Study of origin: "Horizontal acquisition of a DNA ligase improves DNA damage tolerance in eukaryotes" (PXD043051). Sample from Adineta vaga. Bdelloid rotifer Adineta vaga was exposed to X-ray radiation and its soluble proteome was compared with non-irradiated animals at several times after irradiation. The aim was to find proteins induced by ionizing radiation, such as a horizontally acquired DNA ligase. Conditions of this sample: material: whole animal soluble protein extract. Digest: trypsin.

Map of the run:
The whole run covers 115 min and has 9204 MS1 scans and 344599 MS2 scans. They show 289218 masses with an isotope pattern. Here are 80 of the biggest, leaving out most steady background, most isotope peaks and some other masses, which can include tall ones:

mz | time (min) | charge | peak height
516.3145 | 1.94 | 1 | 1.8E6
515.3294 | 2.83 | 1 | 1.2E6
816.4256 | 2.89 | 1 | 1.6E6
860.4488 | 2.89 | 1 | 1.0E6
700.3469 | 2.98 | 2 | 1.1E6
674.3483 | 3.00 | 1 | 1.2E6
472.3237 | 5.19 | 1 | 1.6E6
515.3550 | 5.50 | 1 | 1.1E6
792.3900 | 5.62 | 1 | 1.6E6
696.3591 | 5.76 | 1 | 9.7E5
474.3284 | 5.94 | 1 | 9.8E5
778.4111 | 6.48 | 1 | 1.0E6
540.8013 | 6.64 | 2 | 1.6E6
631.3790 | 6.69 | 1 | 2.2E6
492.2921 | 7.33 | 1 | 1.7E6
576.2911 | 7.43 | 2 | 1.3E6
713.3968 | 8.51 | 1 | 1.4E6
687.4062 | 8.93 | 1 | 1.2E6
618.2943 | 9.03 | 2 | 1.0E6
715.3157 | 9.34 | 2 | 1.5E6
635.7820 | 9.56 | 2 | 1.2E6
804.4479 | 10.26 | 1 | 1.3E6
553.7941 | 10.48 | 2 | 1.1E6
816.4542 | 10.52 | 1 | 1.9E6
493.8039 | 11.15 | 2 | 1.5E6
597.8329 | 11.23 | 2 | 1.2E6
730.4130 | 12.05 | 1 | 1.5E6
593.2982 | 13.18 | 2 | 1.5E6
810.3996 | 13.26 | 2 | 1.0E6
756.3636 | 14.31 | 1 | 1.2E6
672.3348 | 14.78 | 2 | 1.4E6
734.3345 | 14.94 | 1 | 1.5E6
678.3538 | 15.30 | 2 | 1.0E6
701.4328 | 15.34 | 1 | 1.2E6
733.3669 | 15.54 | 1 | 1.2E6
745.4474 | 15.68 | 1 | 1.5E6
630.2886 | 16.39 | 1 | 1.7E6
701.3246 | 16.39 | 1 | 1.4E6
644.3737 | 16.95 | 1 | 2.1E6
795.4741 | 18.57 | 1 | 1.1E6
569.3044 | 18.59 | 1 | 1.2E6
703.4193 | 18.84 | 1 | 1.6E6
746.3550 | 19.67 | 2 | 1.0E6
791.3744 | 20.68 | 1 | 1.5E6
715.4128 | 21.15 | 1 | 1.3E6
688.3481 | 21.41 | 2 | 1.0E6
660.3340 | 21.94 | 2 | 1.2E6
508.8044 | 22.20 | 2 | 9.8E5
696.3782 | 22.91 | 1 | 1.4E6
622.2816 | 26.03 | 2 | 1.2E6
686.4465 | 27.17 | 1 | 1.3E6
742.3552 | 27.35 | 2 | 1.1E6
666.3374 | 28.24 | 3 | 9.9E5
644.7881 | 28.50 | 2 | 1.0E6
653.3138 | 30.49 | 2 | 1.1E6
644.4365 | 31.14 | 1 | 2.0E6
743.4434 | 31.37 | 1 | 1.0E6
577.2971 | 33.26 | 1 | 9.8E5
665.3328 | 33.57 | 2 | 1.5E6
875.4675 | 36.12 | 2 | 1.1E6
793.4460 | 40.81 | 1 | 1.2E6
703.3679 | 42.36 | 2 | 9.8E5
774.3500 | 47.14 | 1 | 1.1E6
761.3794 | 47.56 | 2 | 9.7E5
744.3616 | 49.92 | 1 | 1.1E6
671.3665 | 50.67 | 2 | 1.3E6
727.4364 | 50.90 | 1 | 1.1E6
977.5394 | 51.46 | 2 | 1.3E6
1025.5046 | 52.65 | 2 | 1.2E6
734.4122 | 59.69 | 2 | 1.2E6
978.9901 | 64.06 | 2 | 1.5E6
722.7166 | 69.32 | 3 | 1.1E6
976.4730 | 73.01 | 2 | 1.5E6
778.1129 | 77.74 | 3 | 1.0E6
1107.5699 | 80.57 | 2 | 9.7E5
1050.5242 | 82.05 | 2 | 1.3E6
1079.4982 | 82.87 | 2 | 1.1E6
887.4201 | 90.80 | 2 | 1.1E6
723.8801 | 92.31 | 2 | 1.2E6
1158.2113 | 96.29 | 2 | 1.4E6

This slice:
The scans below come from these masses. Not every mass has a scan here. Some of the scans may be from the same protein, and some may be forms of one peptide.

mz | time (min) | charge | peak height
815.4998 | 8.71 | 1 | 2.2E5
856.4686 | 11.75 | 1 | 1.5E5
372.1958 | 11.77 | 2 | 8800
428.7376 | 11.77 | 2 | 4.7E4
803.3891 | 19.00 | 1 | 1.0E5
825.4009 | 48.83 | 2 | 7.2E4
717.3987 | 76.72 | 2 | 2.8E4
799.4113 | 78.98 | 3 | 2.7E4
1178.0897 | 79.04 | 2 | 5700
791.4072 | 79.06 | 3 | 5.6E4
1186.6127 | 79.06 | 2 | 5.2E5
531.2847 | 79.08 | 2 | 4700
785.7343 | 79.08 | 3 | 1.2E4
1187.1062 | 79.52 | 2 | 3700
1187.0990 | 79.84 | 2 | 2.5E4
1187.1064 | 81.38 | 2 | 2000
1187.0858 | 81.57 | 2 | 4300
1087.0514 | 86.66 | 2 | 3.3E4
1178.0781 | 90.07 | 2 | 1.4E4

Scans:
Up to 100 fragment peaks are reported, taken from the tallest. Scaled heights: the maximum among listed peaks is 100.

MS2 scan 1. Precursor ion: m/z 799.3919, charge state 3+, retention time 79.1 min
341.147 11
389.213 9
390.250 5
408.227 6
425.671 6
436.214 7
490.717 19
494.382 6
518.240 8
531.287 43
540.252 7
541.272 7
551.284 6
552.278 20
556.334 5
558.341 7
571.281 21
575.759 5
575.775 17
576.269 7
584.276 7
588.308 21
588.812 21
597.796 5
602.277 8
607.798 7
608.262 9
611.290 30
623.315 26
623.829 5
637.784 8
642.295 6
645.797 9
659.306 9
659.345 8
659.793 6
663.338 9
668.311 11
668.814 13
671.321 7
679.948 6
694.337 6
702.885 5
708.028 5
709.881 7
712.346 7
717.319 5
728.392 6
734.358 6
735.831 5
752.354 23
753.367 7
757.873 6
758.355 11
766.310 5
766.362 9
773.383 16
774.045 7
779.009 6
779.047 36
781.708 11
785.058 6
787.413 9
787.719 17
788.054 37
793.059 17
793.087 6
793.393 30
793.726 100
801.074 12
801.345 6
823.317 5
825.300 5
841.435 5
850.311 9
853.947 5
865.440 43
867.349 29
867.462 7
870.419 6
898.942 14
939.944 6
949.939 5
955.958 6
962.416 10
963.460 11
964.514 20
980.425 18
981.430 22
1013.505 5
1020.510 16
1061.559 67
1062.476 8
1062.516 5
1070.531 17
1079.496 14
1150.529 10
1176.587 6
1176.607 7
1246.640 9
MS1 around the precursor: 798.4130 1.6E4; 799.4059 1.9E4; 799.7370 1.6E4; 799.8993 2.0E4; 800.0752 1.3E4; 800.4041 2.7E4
Explained peaks: 389.21 is y4+, 552.28 is y5+, 623.32 is y6+, 752.35 is y7+, 865.44 is y8+, 964.51 is y9+, 1061.56 is y10+, 531.29 is y10++, 588.31 is y11++, 1246.64 is y12+, 623.83 is y12++, 659.35 is y13++, 898.94 is y17++, 963.46 is y18++, 1070.53 is y20++, 867.35 is b7+, 980.43 is b8+, 1079.50 is b9+, 1150.53 is b10+, 734.36 is y7-H2O+, 341.15 is b3-NH3+, 850.31 is b7-NH3+, 962.42 is b8-H2O+, 1062.48 is b9-NH3+, 793.39 is precursor-H2O+++, 793.73 is precursor-NH3+++, 588.81 is y11++ M+1, 981.43 is b8+ M+1
Candidate peptides:
#1 QQTLEDQIVAANPVLEAYGNAK and an aluminium ion in place of three protons (+23.958 Da), position not fixed by the fragments | 0.90
From: Myosin heavy chain (EDS130_LOCUS17796, A0A814KYG7, Adineta ricciae)

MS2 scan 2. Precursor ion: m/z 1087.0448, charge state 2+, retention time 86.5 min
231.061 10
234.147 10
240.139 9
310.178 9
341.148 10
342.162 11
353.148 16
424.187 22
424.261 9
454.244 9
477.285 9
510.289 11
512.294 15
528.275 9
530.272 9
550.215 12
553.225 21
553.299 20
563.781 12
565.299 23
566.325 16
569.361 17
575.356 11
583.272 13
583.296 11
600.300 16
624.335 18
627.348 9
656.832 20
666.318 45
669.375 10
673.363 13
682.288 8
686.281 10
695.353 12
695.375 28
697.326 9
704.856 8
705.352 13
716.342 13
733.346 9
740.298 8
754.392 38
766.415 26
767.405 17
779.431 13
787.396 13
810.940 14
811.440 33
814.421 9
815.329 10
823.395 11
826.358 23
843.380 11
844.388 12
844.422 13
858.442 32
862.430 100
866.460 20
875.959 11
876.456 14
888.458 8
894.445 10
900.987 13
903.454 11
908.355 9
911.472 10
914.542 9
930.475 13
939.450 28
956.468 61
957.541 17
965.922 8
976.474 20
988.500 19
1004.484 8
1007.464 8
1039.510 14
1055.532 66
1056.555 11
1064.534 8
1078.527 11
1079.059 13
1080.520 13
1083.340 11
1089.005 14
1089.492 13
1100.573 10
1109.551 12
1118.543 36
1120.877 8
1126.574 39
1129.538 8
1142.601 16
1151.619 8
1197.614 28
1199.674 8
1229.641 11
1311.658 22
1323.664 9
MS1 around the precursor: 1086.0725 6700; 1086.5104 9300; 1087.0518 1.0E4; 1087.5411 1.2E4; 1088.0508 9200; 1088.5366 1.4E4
Explained peaks: 353.15 is y3+, 424.19 is y4+, 553.23 is y5+, 666.32 is y6+, 862.43 is y8+, 976.47 is y9+, 1118.54 is y11+, 600.30 is b5+, 843.38 is b7+, 956.47 is b8+, 1055.53 is b9+, 1126.57 is b10+, 1197.61 is b11+, 1311.66 is b12+, 844.42 is y8-H2O+, 341.15 is b3-NH3+, 583.27 is b5-NH3+, 697.33 is b6-H2O+, 826.36 is b7-NH3+, 939.45 is b8-NH3+, 1109.55 is b10-NH3+, 1078.53 is precursor-NH3++, 510.29 is internal PVLEA, 844.39 is b7+ M+1
Candidate peptides:
#1 QQTLEDQIVAANPVLEAYGN | 0.99
From: Myosin heavy chain (EDS130_LOCUS17796, A0A814KYG7, Adineta ricciae)

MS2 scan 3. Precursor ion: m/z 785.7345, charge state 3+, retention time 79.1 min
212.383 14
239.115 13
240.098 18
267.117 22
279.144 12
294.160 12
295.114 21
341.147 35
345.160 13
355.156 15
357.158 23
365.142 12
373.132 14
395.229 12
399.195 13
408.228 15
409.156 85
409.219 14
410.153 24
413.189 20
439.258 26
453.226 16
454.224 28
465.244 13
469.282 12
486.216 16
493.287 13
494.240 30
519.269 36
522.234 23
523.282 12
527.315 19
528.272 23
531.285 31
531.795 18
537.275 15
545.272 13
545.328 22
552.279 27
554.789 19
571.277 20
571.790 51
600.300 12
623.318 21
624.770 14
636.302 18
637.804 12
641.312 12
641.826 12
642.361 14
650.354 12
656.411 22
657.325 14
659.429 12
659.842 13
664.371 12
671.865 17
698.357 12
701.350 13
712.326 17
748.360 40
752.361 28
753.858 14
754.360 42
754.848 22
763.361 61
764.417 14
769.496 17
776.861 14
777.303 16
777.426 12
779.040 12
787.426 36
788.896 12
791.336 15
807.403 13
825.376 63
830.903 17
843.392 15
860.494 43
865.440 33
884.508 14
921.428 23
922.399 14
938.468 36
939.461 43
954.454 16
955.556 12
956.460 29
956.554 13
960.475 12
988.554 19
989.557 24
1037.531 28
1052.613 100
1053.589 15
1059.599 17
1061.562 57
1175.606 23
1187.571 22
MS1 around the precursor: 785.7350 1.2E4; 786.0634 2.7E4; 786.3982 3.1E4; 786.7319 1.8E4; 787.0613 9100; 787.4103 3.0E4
Compared with scan 1, this peptide measures about 40.97 Da lighter. Recurring here: that scan's y5+, y6+, y7+, y8+, y10+ and y10++.
Explained peaks: 552.28 is y5+, 623.32 is y6+, 752.36 is y7+, 865.44 is y8+, 1061.56 is y10+, 531.29 is y10++, 1175.61 is y11+, 240.10 is b2+, 341.15 is b3+, 454.22 is b4+, 921.43 is b8-H2O+
Candidate peptides:
#1 [Gln->pyro-Glu]-QQTLEDQIVAANPVLEAYGNAK | 0.90
From: Myosin heavy chain (EDS130_LOCUS17796, A0A814KYG7, Adineta ricciae)
Looks chimeric with: AIVNLAGAPLISFQR/2 at m/z 785.46, with 537.28 is y4+, 860.49 is y7+, 988.55 is y9+, 1059.60 is y10+

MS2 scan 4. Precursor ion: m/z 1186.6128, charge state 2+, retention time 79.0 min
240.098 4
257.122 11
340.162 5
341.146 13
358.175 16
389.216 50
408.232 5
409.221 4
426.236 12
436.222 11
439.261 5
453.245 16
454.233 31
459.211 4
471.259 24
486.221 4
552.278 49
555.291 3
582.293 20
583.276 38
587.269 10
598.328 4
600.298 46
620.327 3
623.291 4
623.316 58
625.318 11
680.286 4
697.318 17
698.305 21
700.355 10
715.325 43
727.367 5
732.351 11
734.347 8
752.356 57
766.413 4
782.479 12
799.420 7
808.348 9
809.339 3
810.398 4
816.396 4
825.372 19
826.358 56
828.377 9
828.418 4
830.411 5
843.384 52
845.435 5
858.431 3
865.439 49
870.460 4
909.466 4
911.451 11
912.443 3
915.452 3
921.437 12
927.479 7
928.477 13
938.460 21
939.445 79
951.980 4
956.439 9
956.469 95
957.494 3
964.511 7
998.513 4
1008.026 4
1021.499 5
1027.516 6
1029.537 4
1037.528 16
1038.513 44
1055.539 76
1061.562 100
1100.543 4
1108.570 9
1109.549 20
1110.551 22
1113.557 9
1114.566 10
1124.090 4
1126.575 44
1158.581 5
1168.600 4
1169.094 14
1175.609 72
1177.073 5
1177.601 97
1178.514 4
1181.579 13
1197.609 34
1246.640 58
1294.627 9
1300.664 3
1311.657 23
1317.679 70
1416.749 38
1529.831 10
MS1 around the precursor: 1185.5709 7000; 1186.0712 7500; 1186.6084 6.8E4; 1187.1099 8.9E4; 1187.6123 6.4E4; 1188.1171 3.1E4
Relative to scan 3, the neutral mass is about 17.03 Da heavier. Recurring here: scan 3's y5+, y6+, y7+, y8+, y10+ and y11+. Moved by the same mass: that scan's b2+ to 257.12, b3+ to 358.18, b4+ to 471.26.
Explained peaks: 389.22 is y4+, 552.28 is y5+, 623.32 is y6+, 752.36 is y7+, 865.44 is y8+, 964.51 is y9+, 1061.56 is y10+, 1175.61 is y11+, 1246.64 is y12+, 1317.68 is y13+, 1416.75 is y14+, 1529.83 is y15+, 1008.03 is y19++, 257.12 is b2+, 358.18 is b3+, 471.26 is b4+, 600.30 is b5+, 715.33 is b6+, 843.38 is b7+, 956.47 is b8+, 1055.54 is b9+, 1126.58 is b10+, 1197.61 is b11+, 1311.66 is b12+, 734.35 is y7-H2O+, 1158.58 is y11-NH3+, 1300.66 is y13-NH3+, 240.10 is b2-NH3+, 340.16 is b3-H2O+, 341.15 is b3-NH3+, 453.25 is b4-H2O+, 454.23 is b4-NH3+, 582.29 is b5-H2O+, 583.28 is b5-NH3+, 697.32 is b6-H2O+, 698.31 is b6-NH3+, 825.37 is b7-H2O+, 826.36 is b7-NH3+, 938.46 is b8-H2O+, 939.45 is b8-NH3+, 1037.53 is b9-H2O+, 1038.51 is b9-NH3+, 1108.57 is b10-H2O+, 1109.55 is b10-NH3+, 1294.63 is b12-NH3+, 928.48 is a8+, 1177.60 is precursor-H2O++, 459.21 is internal TLED, 486.22 is internal LEDQ, 1110.55 is b10-NH3+ M+1
Candidate peptides:
#1 QQTLEDQIVAANPVLEAYGNAK | 0.99
From: Myosin heavy chain (EDS130_LOCUS17796, A0A814KYG7, Adineta ricciae)

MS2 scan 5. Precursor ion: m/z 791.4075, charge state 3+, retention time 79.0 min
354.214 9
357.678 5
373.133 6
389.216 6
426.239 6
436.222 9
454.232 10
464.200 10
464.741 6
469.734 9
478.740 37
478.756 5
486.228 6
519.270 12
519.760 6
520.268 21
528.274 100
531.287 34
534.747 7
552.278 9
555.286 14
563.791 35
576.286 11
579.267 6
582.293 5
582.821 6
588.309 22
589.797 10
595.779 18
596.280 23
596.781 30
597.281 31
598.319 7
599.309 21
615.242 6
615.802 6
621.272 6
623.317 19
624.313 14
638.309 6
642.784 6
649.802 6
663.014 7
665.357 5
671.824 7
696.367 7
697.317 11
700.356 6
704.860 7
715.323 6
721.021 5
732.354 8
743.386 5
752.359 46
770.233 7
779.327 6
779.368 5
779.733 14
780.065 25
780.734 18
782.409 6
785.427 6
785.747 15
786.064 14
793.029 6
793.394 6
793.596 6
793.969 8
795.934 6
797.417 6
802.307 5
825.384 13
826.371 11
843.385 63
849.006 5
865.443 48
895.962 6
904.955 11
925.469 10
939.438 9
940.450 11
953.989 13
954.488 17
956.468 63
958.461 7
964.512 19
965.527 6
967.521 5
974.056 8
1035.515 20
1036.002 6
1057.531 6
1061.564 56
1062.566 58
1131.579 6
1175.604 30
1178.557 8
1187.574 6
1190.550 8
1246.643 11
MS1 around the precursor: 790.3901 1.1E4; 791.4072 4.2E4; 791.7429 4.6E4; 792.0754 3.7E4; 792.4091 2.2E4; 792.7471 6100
Same neutral mass as scan 4, at another charge and at about the same time. Shared peaks include that scan's y5+, y6+, y7+, y8+, y9+, y10+, y11+ and y12+.
Explained peaks: 389.22 is y4+, 552.28 is y5+, 623.32 is y6+, 752.36 is y7+, 865.44 is y8+, 964.51 is y9+, 1061.56 is y10+, 531.29 is y10++, 1175.60 is y11+, 588.31 is y11++, 1246.64 is y12+, 715.32 is b6+, 843.39 is b7+, 956.47 is b8+, 454.23 is b4-NH3+, 582.29 is b5-H2O+, 697.32 is b6-H2O+, 825.38 is b7-H2O+, 939.44 is b8-NH3+, 940.45 is b8-NH3+ M+1, 1062.57 is y10+ M+1
Candidate peptides:
#1 QQTLEDQIVAANPVLEAYGNAK | 0.99
From: Myosin heavy chain (EDS130_LOCUS17796, A0A814KYG7, Adineta ricciae)

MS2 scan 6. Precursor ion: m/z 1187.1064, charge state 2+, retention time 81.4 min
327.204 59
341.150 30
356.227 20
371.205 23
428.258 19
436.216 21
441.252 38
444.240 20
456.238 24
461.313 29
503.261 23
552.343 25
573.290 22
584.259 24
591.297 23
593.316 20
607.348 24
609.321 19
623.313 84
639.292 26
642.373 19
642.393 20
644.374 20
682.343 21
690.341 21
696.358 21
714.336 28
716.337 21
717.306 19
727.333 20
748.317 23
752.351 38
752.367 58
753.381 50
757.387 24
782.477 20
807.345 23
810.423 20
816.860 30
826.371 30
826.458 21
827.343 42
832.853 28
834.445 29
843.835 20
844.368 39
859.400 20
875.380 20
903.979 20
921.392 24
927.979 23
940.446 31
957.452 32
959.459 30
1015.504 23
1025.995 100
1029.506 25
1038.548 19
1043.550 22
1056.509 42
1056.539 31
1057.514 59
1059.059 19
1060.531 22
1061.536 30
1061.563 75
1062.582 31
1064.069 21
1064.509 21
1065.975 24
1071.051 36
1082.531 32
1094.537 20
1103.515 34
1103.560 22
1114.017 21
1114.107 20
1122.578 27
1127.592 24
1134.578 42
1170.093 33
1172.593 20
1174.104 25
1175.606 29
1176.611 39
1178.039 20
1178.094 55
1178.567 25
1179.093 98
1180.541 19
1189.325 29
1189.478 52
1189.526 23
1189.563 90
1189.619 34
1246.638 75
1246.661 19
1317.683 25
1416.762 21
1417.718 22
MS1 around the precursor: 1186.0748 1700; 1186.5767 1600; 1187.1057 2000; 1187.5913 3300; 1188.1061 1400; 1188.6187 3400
Relative to scan 4, this peptide measures about 0.99 Da heavier. Shared peaks include scan 4's y6+, y7+, y10+, y11+, y12+, y13+ and y14+. Moved by the same mass: scan 4's b7+ to 844.37, b8+ to 957.45, b9+ to 1056.51.
Explained peaks: 623.31 is y6+, 752.35 is y7+, 1061.56 is y10+, 1175.61 is y11+, 1246.64 is y12+, 1317.68 is y13+, 1416.76 is y14+, 1122.58 is y21++, 844.37 is b7+, 957.45 is b8+, 1056.51 is b9+, 371.21 is y4-H2O+, 1043.55 is y10-H2O+, 341.15 is b3-H2O+, 584.26 is b5-NH3+, 826.37 is b7-H2O+, 827.34 is b7-NH3+, 1178.09 is precursor-H2O++, 1178.57 is precursor-NH3++, 1176.61 is y11+ M+1
Candidate peptides:
#1 Q[Deamidated]QTLEDQIVAANPVLEAYGNAK | 0.85
From: Myosin heavy chain (EDS130_LOCUS17796, A0A814KYG7, Adineta ricciae)

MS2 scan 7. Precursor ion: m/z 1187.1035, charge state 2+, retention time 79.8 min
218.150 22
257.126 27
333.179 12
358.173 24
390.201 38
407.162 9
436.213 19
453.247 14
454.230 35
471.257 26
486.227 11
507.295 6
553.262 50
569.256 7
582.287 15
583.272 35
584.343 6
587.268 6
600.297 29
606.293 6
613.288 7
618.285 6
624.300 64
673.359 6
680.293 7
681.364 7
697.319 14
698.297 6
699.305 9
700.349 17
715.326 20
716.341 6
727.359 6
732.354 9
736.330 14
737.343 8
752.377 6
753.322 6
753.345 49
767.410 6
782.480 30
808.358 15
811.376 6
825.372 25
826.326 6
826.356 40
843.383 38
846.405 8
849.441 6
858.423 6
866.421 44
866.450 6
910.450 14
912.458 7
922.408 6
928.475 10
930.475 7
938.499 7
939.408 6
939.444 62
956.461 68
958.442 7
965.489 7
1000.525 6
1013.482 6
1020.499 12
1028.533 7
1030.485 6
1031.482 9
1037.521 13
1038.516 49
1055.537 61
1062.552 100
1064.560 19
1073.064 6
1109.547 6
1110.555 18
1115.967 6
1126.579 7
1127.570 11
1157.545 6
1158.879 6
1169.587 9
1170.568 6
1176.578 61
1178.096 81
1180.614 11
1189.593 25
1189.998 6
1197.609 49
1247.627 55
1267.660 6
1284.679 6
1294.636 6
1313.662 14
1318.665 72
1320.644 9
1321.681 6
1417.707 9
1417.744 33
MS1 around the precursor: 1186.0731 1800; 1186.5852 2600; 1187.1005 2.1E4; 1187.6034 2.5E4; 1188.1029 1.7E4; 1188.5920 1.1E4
Against scan 4, the neutral mass is about 0.98 Da heavier. The peaks in common include scan 4's b4+, b5+, b6+, b7+, b8+, b9+, b10+ and b11+. Shifted by that mass: that scan's y4+ to 390.20, y5+ to 553.26, y6+ to 624.30, y7+ to 753.35, y8+ to 866.42.
Explained peaks: 218.15 is y2+, 333.18 is y3+, 390.20 is y4+, 553.26 is y5+, 624.30 is y6+, 753.35 is y7+, 866.42 is y8+, 965.49 is y9+, 1062.55 is y10+, 1176.58 is y11+, 1247.63 is y12+, 1318.67 is y13+, 1417.74 is y14+, 257.13 is b2+, 358.17 is b3+, 471.26 is b4+, 600.30 is b5+, 715.33 is b6+, 843.38 is b7+, 956.46 is b8+, 1055.54 is b9+, 1126.58 is b10+, 1197.61 is b11+, 453.25 is b4-H2O+, 454.23 is b4-NH3+, 582.29 is b5-H2O+, 583.27 is b5-NH3+, 697.32 is b6-H2O+, 698.30 is b6-NH3+, 825.37 is b7-H2O+, 826.36 is b7-NH3+, 939.44 is b8-NH3+, 1037.52 is b9-H2O+, 1038.52 is b9-NH3+, 1109.55 is b10-NH3+, 1294.64 is b12-NH3+, 928.48 is a8+, 1178.10 is precursor-H2O++, 673.36 is internal PVLEAY
Candidate peptides:
#1 QQTLEDQIVAANPVLEAYGN[Deamidated]AK | 0.98
From: Myosin heavy chain (EDS130_LOCUS17796, A0A814KYG7, Adineta ricciae)

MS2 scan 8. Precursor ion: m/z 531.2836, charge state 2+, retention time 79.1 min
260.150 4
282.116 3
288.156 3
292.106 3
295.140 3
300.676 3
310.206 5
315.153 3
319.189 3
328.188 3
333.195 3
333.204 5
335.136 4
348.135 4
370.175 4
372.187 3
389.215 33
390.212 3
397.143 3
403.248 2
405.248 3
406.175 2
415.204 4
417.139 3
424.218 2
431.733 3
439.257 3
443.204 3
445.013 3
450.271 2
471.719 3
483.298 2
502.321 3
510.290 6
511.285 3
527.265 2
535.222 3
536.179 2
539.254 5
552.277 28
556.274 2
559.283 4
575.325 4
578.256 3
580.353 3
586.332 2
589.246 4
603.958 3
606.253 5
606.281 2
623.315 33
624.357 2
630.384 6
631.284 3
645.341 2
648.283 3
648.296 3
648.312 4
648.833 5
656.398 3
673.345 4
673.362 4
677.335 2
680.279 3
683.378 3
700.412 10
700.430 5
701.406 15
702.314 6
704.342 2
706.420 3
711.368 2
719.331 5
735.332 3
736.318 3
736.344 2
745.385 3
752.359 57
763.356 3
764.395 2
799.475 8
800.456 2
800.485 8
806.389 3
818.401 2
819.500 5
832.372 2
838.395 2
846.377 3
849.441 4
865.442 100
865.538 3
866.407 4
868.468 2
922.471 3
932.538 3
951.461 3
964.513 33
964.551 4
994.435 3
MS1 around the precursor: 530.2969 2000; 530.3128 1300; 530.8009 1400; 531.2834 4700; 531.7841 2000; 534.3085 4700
Compared with scan 5, the neutral mass is about 1310.65 Da lighter. Shared peaks include that scan's y4+, y5+, y6+, y7+, y8+ and y9+.
Explained peaks: 389.22 is y4+, 552.28 is y5+, 623.32 is y6+, 752.36 is y7+, 865.44 is y8+, 964.51 is y9+, 439.26 is b4+, 510.29 is b5+, 673.36 is b6+, 372.19 is y4-NH3+, 606.28 is y6-NH3+, 735.33 is y7-NH3+, 424.22 is y8-H2O++, 335.14 is internal YGN, 406.18 is internal AYGN
Candidate peptides:
#1 PVLEAYGNAK | 0.99
From: Myosin heavy chain (EDS130_LOCUS17796, A0A814KYG7, Adineta ricciae)

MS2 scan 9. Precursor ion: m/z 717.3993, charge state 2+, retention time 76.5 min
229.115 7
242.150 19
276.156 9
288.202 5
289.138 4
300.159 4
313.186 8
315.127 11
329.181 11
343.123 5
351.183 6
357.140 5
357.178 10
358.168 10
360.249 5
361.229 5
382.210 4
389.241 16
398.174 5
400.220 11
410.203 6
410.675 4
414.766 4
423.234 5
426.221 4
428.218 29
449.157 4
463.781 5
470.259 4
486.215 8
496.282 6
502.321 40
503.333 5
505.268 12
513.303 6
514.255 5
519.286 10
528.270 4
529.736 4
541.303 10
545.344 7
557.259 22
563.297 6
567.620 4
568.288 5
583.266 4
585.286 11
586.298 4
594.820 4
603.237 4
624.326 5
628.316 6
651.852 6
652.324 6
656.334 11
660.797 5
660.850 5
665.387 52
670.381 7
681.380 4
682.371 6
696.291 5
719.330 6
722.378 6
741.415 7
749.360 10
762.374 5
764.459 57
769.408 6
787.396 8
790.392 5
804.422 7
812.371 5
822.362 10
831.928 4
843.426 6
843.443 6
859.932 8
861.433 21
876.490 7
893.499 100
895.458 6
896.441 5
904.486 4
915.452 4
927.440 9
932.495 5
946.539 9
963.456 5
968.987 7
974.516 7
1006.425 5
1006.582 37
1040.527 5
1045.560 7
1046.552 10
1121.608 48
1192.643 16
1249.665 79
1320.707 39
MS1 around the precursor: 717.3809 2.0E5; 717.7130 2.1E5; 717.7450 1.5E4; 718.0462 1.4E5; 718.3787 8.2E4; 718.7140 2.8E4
Explained peaks: 276.16 is y2+, 389.24 is y3+, 502.32 is y4+, 665.39 is y5+, 764.46 is y6+, 893.50 is y7+, 1006.58 is y8+, 1121.61 is y9+, 1192.64 is y10+, 1249.67 is y11+, 1320.71 is y12+, 660.85 is y12++, 242.15 is b3+, 313.19 is b4+, 428.22 is b5+, 541.30 is b6+, 769.41 is b8+, 1045.56 is b10+, 651.85 is y12-H2O++, 410.20 is b5-H2O+, 652.32 is b7-H2O+, 400.22 is a5+, 513.30 is a6+, 741.42 is a8+, 315.13 is internal AGAD, 357.18 is internal GADI, 505.27 is internal IEVY, 519.29 is internal YLLE
Candidate peptides:
#1 IAGADIEVYLLEK | 0.99
From: Myosin heavy chain (EDS130_LOCUS17796, A0A814KYG7, Adineta ricciae)

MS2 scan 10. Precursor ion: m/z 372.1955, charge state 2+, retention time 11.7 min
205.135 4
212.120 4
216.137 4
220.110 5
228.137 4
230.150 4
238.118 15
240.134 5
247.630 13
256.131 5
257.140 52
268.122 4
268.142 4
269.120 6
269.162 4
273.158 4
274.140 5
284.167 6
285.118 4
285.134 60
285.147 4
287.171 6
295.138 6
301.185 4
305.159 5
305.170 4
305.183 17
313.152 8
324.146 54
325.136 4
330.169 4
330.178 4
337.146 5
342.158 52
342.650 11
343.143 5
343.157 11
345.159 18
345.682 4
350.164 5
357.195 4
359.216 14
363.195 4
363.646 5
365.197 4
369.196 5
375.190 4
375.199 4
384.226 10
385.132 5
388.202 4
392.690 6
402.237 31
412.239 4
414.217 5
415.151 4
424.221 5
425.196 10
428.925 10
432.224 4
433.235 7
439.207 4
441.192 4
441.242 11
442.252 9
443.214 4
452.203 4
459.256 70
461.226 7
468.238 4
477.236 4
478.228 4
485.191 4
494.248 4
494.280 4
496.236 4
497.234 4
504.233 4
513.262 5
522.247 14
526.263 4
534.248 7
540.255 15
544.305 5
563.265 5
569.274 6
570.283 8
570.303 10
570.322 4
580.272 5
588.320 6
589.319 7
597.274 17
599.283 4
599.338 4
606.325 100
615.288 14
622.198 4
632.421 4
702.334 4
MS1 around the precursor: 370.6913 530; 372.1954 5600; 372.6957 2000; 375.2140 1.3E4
Explained peaks: 305.18 is y3+, 402.24 is y4+, 459.26 is y5+, 606.33 is y6+, 285.13 is b2+, 342.16 is b3+, 439.21 is b4+, 220.11 is b4++, 540.26 is b5+, 597.27 is b6+, 287.17 is y3-H2O+, 384.23 is y4-H2O+, 441.24 is y5-H2O+, 588.32 is y6-H2O+, 324.15 is b3-H2O+, 522.25 is b5-H2O+, 257.14 is a2+, 363.20 is precursor-H2O++, 238.12 is internal GPT-H2O, 256.13 is internal GPT, 313.15 is internal GPTG
Candidate peptides:
#1 HFGPTGK | 0.99
From: Myosin heavy chain (EDS130_LOCUS17796, A0A814KYG7, Adineta ricciae)

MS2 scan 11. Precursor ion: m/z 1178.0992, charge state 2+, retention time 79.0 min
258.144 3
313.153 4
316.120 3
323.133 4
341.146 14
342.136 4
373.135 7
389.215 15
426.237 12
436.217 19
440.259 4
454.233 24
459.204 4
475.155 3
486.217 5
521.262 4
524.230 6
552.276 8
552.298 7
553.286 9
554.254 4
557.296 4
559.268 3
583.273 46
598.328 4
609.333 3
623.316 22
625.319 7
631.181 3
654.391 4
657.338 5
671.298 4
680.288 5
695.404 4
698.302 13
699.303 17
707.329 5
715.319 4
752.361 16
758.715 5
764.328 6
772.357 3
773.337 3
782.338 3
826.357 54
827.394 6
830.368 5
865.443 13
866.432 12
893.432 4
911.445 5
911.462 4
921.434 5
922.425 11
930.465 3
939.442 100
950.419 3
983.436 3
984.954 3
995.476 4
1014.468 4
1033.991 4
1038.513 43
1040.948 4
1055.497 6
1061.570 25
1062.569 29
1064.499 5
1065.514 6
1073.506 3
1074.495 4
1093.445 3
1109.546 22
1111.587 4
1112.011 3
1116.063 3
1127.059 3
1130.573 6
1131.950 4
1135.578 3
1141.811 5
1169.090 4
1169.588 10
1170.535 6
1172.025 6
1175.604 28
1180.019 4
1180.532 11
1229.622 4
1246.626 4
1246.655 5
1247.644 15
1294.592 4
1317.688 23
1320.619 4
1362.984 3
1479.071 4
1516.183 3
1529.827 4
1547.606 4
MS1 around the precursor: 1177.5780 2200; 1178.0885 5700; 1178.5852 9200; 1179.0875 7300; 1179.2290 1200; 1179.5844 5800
Same neutral mass as scan 3, in a different charge state and at about the same time. The peaks in common include that scan's b3+, b4+, y5+, y6+, y7+, y8+, y10+ and y11+.
Explained peaks: 389.22 is y4+, 552.28 is y5+, 623.32 is y6+, 752.36 is y7+, 865.44 is y8+, 1061.57 is y10+, 1175.60 is y11+, 1246.66 is y12+, 1317.69 is y13+, 1529.83 is y15+, 341.15 is b3+, 454.23 is b4+, 583.27 is b5+, 698.30 is b6+, 826.36 is b7+, 939.44 is b8+, 1038.51 is b9+, 1109.55 is b10+, 1229.62 is y12-NH3+, 323.13 is b3-H2O+, 436.22 is b4-H2O+, 680.29 is b6-H2O+, 921.43 is b8-H2O+, 922.43 is b8-NH3+, 313.15 is a3+, 426.24 is a4+, 911.45 is a8+, 1169.09 is precursor-H2O++, 1169.59 is precursor-NH3++, 373.14 is internal EDQ, 486.22 is internal LEDQ, 1062.57 is y10+ M+1
Candidate peptides:
#1 [Gln->pyro-Glu]-QQTLEDQIVAANPVLEAYGNAK | 0.99
From: Myosin heavy chain (EDS130_LOCUS17796, A0A814KYG7, Adineta ricciae)

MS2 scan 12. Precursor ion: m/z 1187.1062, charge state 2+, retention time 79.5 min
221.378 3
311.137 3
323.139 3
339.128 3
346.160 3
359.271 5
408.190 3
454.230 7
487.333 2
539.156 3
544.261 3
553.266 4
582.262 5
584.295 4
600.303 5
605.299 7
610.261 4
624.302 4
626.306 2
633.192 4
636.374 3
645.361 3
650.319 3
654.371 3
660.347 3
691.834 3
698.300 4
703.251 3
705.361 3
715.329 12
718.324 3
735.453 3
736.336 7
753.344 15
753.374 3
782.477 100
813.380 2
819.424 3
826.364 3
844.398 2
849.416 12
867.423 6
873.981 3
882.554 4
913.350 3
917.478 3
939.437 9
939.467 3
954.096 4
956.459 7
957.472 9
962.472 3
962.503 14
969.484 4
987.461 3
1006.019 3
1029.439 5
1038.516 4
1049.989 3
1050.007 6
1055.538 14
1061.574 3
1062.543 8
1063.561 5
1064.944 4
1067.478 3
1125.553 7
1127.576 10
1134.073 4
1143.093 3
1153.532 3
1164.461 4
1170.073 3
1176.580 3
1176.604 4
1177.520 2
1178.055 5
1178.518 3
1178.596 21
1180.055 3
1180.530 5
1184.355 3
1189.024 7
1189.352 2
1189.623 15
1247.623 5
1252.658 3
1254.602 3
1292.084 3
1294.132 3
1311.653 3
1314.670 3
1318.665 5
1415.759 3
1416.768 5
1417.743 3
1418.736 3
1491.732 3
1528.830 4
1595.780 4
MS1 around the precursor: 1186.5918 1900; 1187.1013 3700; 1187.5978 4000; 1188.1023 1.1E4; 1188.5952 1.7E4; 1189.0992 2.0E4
Same neutral mass and time as scan 7, whose y5+, y6+, y7+, y10+, y11+, y12+, y13+ and y14+ recur. So it is probably the same peptide, although on its own this scan gives no match.
Explained peaks: none made
Candidate peptides: not identified

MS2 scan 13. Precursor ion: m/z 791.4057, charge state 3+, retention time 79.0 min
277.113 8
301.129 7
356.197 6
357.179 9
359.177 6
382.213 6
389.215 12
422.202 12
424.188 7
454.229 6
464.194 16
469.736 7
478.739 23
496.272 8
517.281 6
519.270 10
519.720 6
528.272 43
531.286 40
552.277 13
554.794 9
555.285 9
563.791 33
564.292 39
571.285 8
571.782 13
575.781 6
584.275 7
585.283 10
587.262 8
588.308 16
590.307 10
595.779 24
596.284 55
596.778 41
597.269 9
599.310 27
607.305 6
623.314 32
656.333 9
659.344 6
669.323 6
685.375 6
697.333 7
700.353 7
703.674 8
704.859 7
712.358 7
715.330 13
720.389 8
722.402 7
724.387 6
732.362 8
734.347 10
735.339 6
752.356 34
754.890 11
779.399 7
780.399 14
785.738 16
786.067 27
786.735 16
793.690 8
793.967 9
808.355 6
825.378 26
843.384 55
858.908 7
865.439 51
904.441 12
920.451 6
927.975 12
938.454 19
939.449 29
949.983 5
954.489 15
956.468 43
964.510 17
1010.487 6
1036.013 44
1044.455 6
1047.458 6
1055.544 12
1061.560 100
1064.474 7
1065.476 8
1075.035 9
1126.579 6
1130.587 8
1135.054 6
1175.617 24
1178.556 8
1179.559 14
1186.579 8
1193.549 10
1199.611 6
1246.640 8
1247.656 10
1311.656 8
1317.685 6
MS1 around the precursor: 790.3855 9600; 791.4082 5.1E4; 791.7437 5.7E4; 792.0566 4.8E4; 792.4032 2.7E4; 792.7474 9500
Same precursor as scan 5 and at about the same time. Recurring here: scan 5's y7+, y8+, y9+, y10+, y10++, y11+, y11++ and y12+.
Explained peaks: 389.22 is y4+, 552.28 is y5+, 623.31 is y6+, 752.36 is y7+, 865.44 is y8+, 964.51 is y9+, 1061.56 is y10+, 531.29 is y10++, 1175.62 is y11+, 588.31 is y11++, 1246.64 is y12+, 1317.69 is y13+, 659.34 is y13++, 715.33 is b6+, 843.38 is b7+, 956.47 is b8+, 1055.54 is b9+, 1126.58 is b10+, 1311.66 is b12+, 734.35 is y7-H2O+, 735.34 is y7-NH3+, 454.23 is b4-NH3+, 825.38 is b7-H2O+, 938.45 is b8-H2O+, 939.45 is b8-NH3+, 785.74 is precursor-NH3+++, 357.18 is internal DQI, 786.07 is precursor-NH3+++ M+1
Candidate peptides:
#1 QQTLEDQIVAANPVLEAYGNAK | 0.99
From: Myosin heavy chain (EDS130_LOCUS17796, A0A814KYG7, Adineta ricciae)

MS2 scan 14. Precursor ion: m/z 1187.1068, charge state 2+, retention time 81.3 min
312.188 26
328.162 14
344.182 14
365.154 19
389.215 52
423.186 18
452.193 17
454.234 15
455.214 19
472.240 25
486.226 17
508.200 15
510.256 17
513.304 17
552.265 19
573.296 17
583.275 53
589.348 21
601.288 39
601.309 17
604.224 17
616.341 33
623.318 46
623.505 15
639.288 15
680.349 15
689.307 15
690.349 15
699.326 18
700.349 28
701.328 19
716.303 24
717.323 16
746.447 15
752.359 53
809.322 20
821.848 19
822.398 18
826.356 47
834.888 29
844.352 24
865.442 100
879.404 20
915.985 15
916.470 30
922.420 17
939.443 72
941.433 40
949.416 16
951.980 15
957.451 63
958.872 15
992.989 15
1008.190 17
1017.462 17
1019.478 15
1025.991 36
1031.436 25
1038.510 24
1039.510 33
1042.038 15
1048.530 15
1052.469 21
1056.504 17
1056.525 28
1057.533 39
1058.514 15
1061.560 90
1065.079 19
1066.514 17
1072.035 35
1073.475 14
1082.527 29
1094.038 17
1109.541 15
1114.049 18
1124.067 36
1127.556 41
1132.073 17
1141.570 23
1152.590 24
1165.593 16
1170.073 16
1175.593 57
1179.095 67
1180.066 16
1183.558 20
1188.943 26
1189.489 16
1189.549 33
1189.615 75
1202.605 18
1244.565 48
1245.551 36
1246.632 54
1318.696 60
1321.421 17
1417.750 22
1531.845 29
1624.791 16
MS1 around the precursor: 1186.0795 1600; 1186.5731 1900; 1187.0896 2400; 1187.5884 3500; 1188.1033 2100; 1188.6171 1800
The same precursor as scan 6 and at about the same time. A modification may sit on another residue here, which would move the fragments between the two sites. Recurring here: that scan's b7+, b8+, b9+, y6+, y7+, y10+, y11+ and y12+.
Explained peaks: 389.22 is y4+, 623.32 is y6+, 752.36 is y7+, 865.44 is y8+, 1061.56 is y10+, 1175.59 is y11+, 1246.63 is y12+, 472.24 is b4+, 601.29 is b5+, 716.30 is b6+, 844.35 is b7+, 957.45 is b8+, 1056.53 is b9+, 1127.56 is b10+, 1114.05 is y21-H2O++, 454.23 is b4-H2O+, 455.21 is b4-NH3+, 583.28 is b5-H2O+, 826.36 is b7-H2O+, 939.44 is b8-H2O+, 1038.51 is b9-H2O+, 1039.51 is b9-NH3+, 1109.54 is b10-H2O+, 344.18 is internal Q[Deamidated]TL
Candidate peptides:
#1 QQ[Deamidated]TLEDQIVAANPVLEAYGNAK | 0.70
#2 Q[Deamidated]QTLEDQIVAANPVLEAYGNAK | 0.25
Same sequence; the site is what is uncertain.
From: Myosin heavy chain (EDS130_LOCUS17796, A0A814KYG7, Adineta ricciae)

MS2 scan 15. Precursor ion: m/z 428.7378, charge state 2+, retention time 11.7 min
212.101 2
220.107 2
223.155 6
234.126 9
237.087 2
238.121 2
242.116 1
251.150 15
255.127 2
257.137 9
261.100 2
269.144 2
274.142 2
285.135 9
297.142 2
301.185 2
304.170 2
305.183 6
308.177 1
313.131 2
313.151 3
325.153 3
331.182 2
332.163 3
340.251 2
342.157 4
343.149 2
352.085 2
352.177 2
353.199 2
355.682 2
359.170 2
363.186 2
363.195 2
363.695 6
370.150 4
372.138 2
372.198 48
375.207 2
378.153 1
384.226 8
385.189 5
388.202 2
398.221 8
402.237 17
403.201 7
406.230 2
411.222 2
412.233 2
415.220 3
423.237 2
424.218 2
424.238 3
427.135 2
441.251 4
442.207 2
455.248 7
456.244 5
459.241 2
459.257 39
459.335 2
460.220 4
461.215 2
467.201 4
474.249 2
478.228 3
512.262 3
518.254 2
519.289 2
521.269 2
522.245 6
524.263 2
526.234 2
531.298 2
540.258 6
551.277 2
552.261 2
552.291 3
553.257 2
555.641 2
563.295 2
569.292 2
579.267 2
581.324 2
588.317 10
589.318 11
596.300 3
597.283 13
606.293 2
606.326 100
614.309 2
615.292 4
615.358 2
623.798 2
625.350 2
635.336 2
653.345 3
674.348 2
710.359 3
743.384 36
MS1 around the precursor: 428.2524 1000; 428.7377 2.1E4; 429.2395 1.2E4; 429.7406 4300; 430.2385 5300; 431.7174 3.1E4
Compared with scan 10, this peptide measures about 113.08 Da heavier. The two peak together, so the shorter may have broken off the longer in the ion source. Shared peaks include that scan's y3+, y4+, y5+ and y6+. Moved by the same mass: scan 10's b2+ to 398.22 (b3+ here), b3+ to 455.25 (b4+ here), b4+ to 552.29 (b5+ here), b5+ to 653.35 (b6+ here), b6+ to 710.36 (b7+ here).
Explained peaks: 305.18 is y3+, 402.24 is y4+, 459.26 is y5+, 606.33 is y6+, 743.38 is y7+, 372.20 is y7++, 251.15 is b2+, 398.22 is b3+, 455.25 is b4+, 552.29 is b5+, 653.35 is b6+, 710.36 is b7+, 355.68 is b7++, 384.23 is y4-H2O+, 441.25 is y5-H2O+, 588.32 is y6-H2O+, 363.19 is y7-H2O++, 635.34 is b6-H2O+, 223.16 is a2+, 625.35 is a6+, 285.14 is internal HF, 313.15 is internal GPTG, 342.16 is internal HFG, 403.20 is internal FGPT
Candidate peptides:
#1 IHFGPTGK | 0.99
From: Myosin heavy chain (EDS130_LOCUS17796, A0A814KYG7, Adineta ricciae)

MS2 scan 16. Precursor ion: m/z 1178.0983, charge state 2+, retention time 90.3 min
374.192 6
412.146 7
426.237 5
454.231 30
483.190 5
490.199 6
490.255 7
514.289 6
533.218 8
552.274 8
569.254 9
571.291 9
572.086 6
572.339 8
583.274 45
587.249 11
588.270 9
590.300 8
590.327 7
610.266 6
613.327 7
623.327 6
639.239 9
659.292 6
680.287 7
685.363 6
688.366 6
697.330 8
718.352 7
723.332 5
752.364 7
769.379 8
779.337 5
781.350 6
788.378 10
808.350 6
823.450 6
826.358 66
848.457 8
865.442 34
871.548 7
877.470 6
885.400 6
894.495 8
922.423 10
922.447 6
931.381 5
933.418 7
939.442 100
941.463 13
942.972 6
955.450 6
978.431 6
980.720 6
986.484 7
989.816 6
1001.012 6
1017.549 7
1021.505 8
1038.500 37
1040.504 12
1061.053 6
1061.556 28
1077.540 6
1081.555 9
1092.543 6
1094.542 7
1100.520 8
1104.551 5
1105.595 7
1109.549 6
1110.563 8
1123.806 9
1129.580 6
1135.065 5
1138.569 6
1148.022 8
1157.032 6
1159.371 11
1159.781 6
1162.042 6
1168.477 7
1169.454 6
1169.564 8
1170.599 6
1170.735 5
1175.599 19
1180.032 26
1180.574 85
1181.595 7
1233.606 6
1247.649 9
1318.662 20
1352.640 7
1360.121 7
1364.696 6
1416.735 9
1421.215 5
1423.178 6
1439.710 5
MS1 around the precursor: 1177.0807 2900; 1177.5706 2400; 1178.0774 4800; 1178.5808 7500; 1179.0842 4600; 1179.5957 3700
The same neutral mass as scan 3, at another charge, but 11 min later. Shared peaks include that scan's b4+, y5+, y6+, y7+, y8+, y10+ and y11+.
Explained peaks: 552.27 is y5+, 623.33 is y6+, 752.36 is y7+, 865.44 is y8+, 1061.56 is y10+, 1175.60 is y11+, 1416.74 is y14+, 454.23 is b4+, 583.27 is b5+, 826.36 is b7+, 939.44 is b8+, 1038.50 is b9+, 1109.55 is b10+, 1180.57 is b11+, 942.97 is y18-NH3++, 680.29 is b6-H2O+, 808.35 is b7-H2O+, 922.42 is b8-NH3+, 1092.54 is b10-NH3+, 426.24 is a4+, 1081.56 is a10+, 1169.56 is precursor-NH3++
Candidate peptides:
#1 [Gln->pyro-Glu]-QQTLEDQIVAANPVLEAYGNAK | 0.99
From: Myosin heavy chain (EDS130_LOCUS17796, A0A814KYG7, Adineta ricciae)

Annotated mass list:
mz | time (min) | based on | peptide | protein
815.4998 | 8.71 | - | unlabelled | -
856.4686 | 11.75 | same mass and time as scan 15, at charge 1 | IHFGPTGK | Myosin heavy chain (A0A814KYG7)
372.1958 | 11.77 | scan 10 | HFGPTGK | Myosin heavy chain (A0A814KYG7)
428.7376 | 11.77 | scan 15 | IHFGPTGK | Myosin heavy chain (A0A814KYG7)
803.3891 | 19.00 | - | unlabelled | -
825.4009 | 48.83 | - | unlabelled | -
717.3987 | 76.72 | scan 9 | IAGADIEVYLLEK | Myosin heavy chain (A0A814KYG7)
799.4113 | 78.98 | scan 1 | QQTLEDQIVAANPVLEAYGNAK + an aluminium ion in place of three protons (+23.958 Da) (site open) | Myosin heavy chain (A0A814KYG7)
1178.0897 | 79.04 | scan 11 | [Gln->pyro-Glu]-QQTLEDQIVAANPVLEAYGNAK | Myosin heavy chain (A0A814KYG7)
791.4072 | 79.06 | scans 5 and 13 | QQTLEDQIVAANPVLEAYGNAK | Myosin heavy chain (A0A814KYG7)
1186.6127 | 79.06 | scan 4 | QQTLEDQIVAANPVLEAYGNAK | Myosin heavy chain (A0A814KYG7)
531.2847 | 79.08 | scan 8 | PVLEAYGNAK | Myosin heavy chain (A0A814KYG7)
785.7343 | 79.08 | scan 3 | [Gln->pyro-Glu]-QQTLEDQIVAANPVLEAYGNAK | Myosin heavy chain (A0A814KYG7)
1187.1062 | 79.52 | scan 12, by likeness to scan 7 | QQTLEDQIVAANPVLEAYGN[Deamidated]AK | Myosin heavy chain (A0A814KYG7)
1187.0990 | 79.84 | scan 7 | QQTLEDQIVAANPVLEAYGN[Deamidated]AK | Myosin heavy chain (A0A814KYG7)
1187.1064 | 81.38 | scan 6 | Q[Deamidated]QTLEDQIVAANPVLEAYGNAK | Myosin heavy chain (A0A814KYG7)
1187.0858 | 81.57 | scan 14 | QQ[Deamidated]TLEDQIVAANPVLEAYGNAK (site uncertain) | Myosin heavy chain (A0A814KYG7)
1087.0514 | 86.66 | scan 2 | QQTLEDQIVAANPVLEAYGN | Myosin heavy chain (A0A814KYG7)
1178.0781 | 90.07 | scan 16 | [Gln->pyro-Glu]-QQTLEDQIVAANPVLEAYGNAK | Myosin heavy chain (A0A814KYG7)

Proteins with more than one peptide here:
- Scans 1, 2, 3, 4, 5, 6, 7, 8, 9, 10, 11, 13, 14, 15 and 16: 6 peptides of Myosin heavy chain (EDS130_LOCUS17796, A0A814KYG7, Adineta ricciae). These scans cover residues 220-241 and 257-277 of its 2309 residues.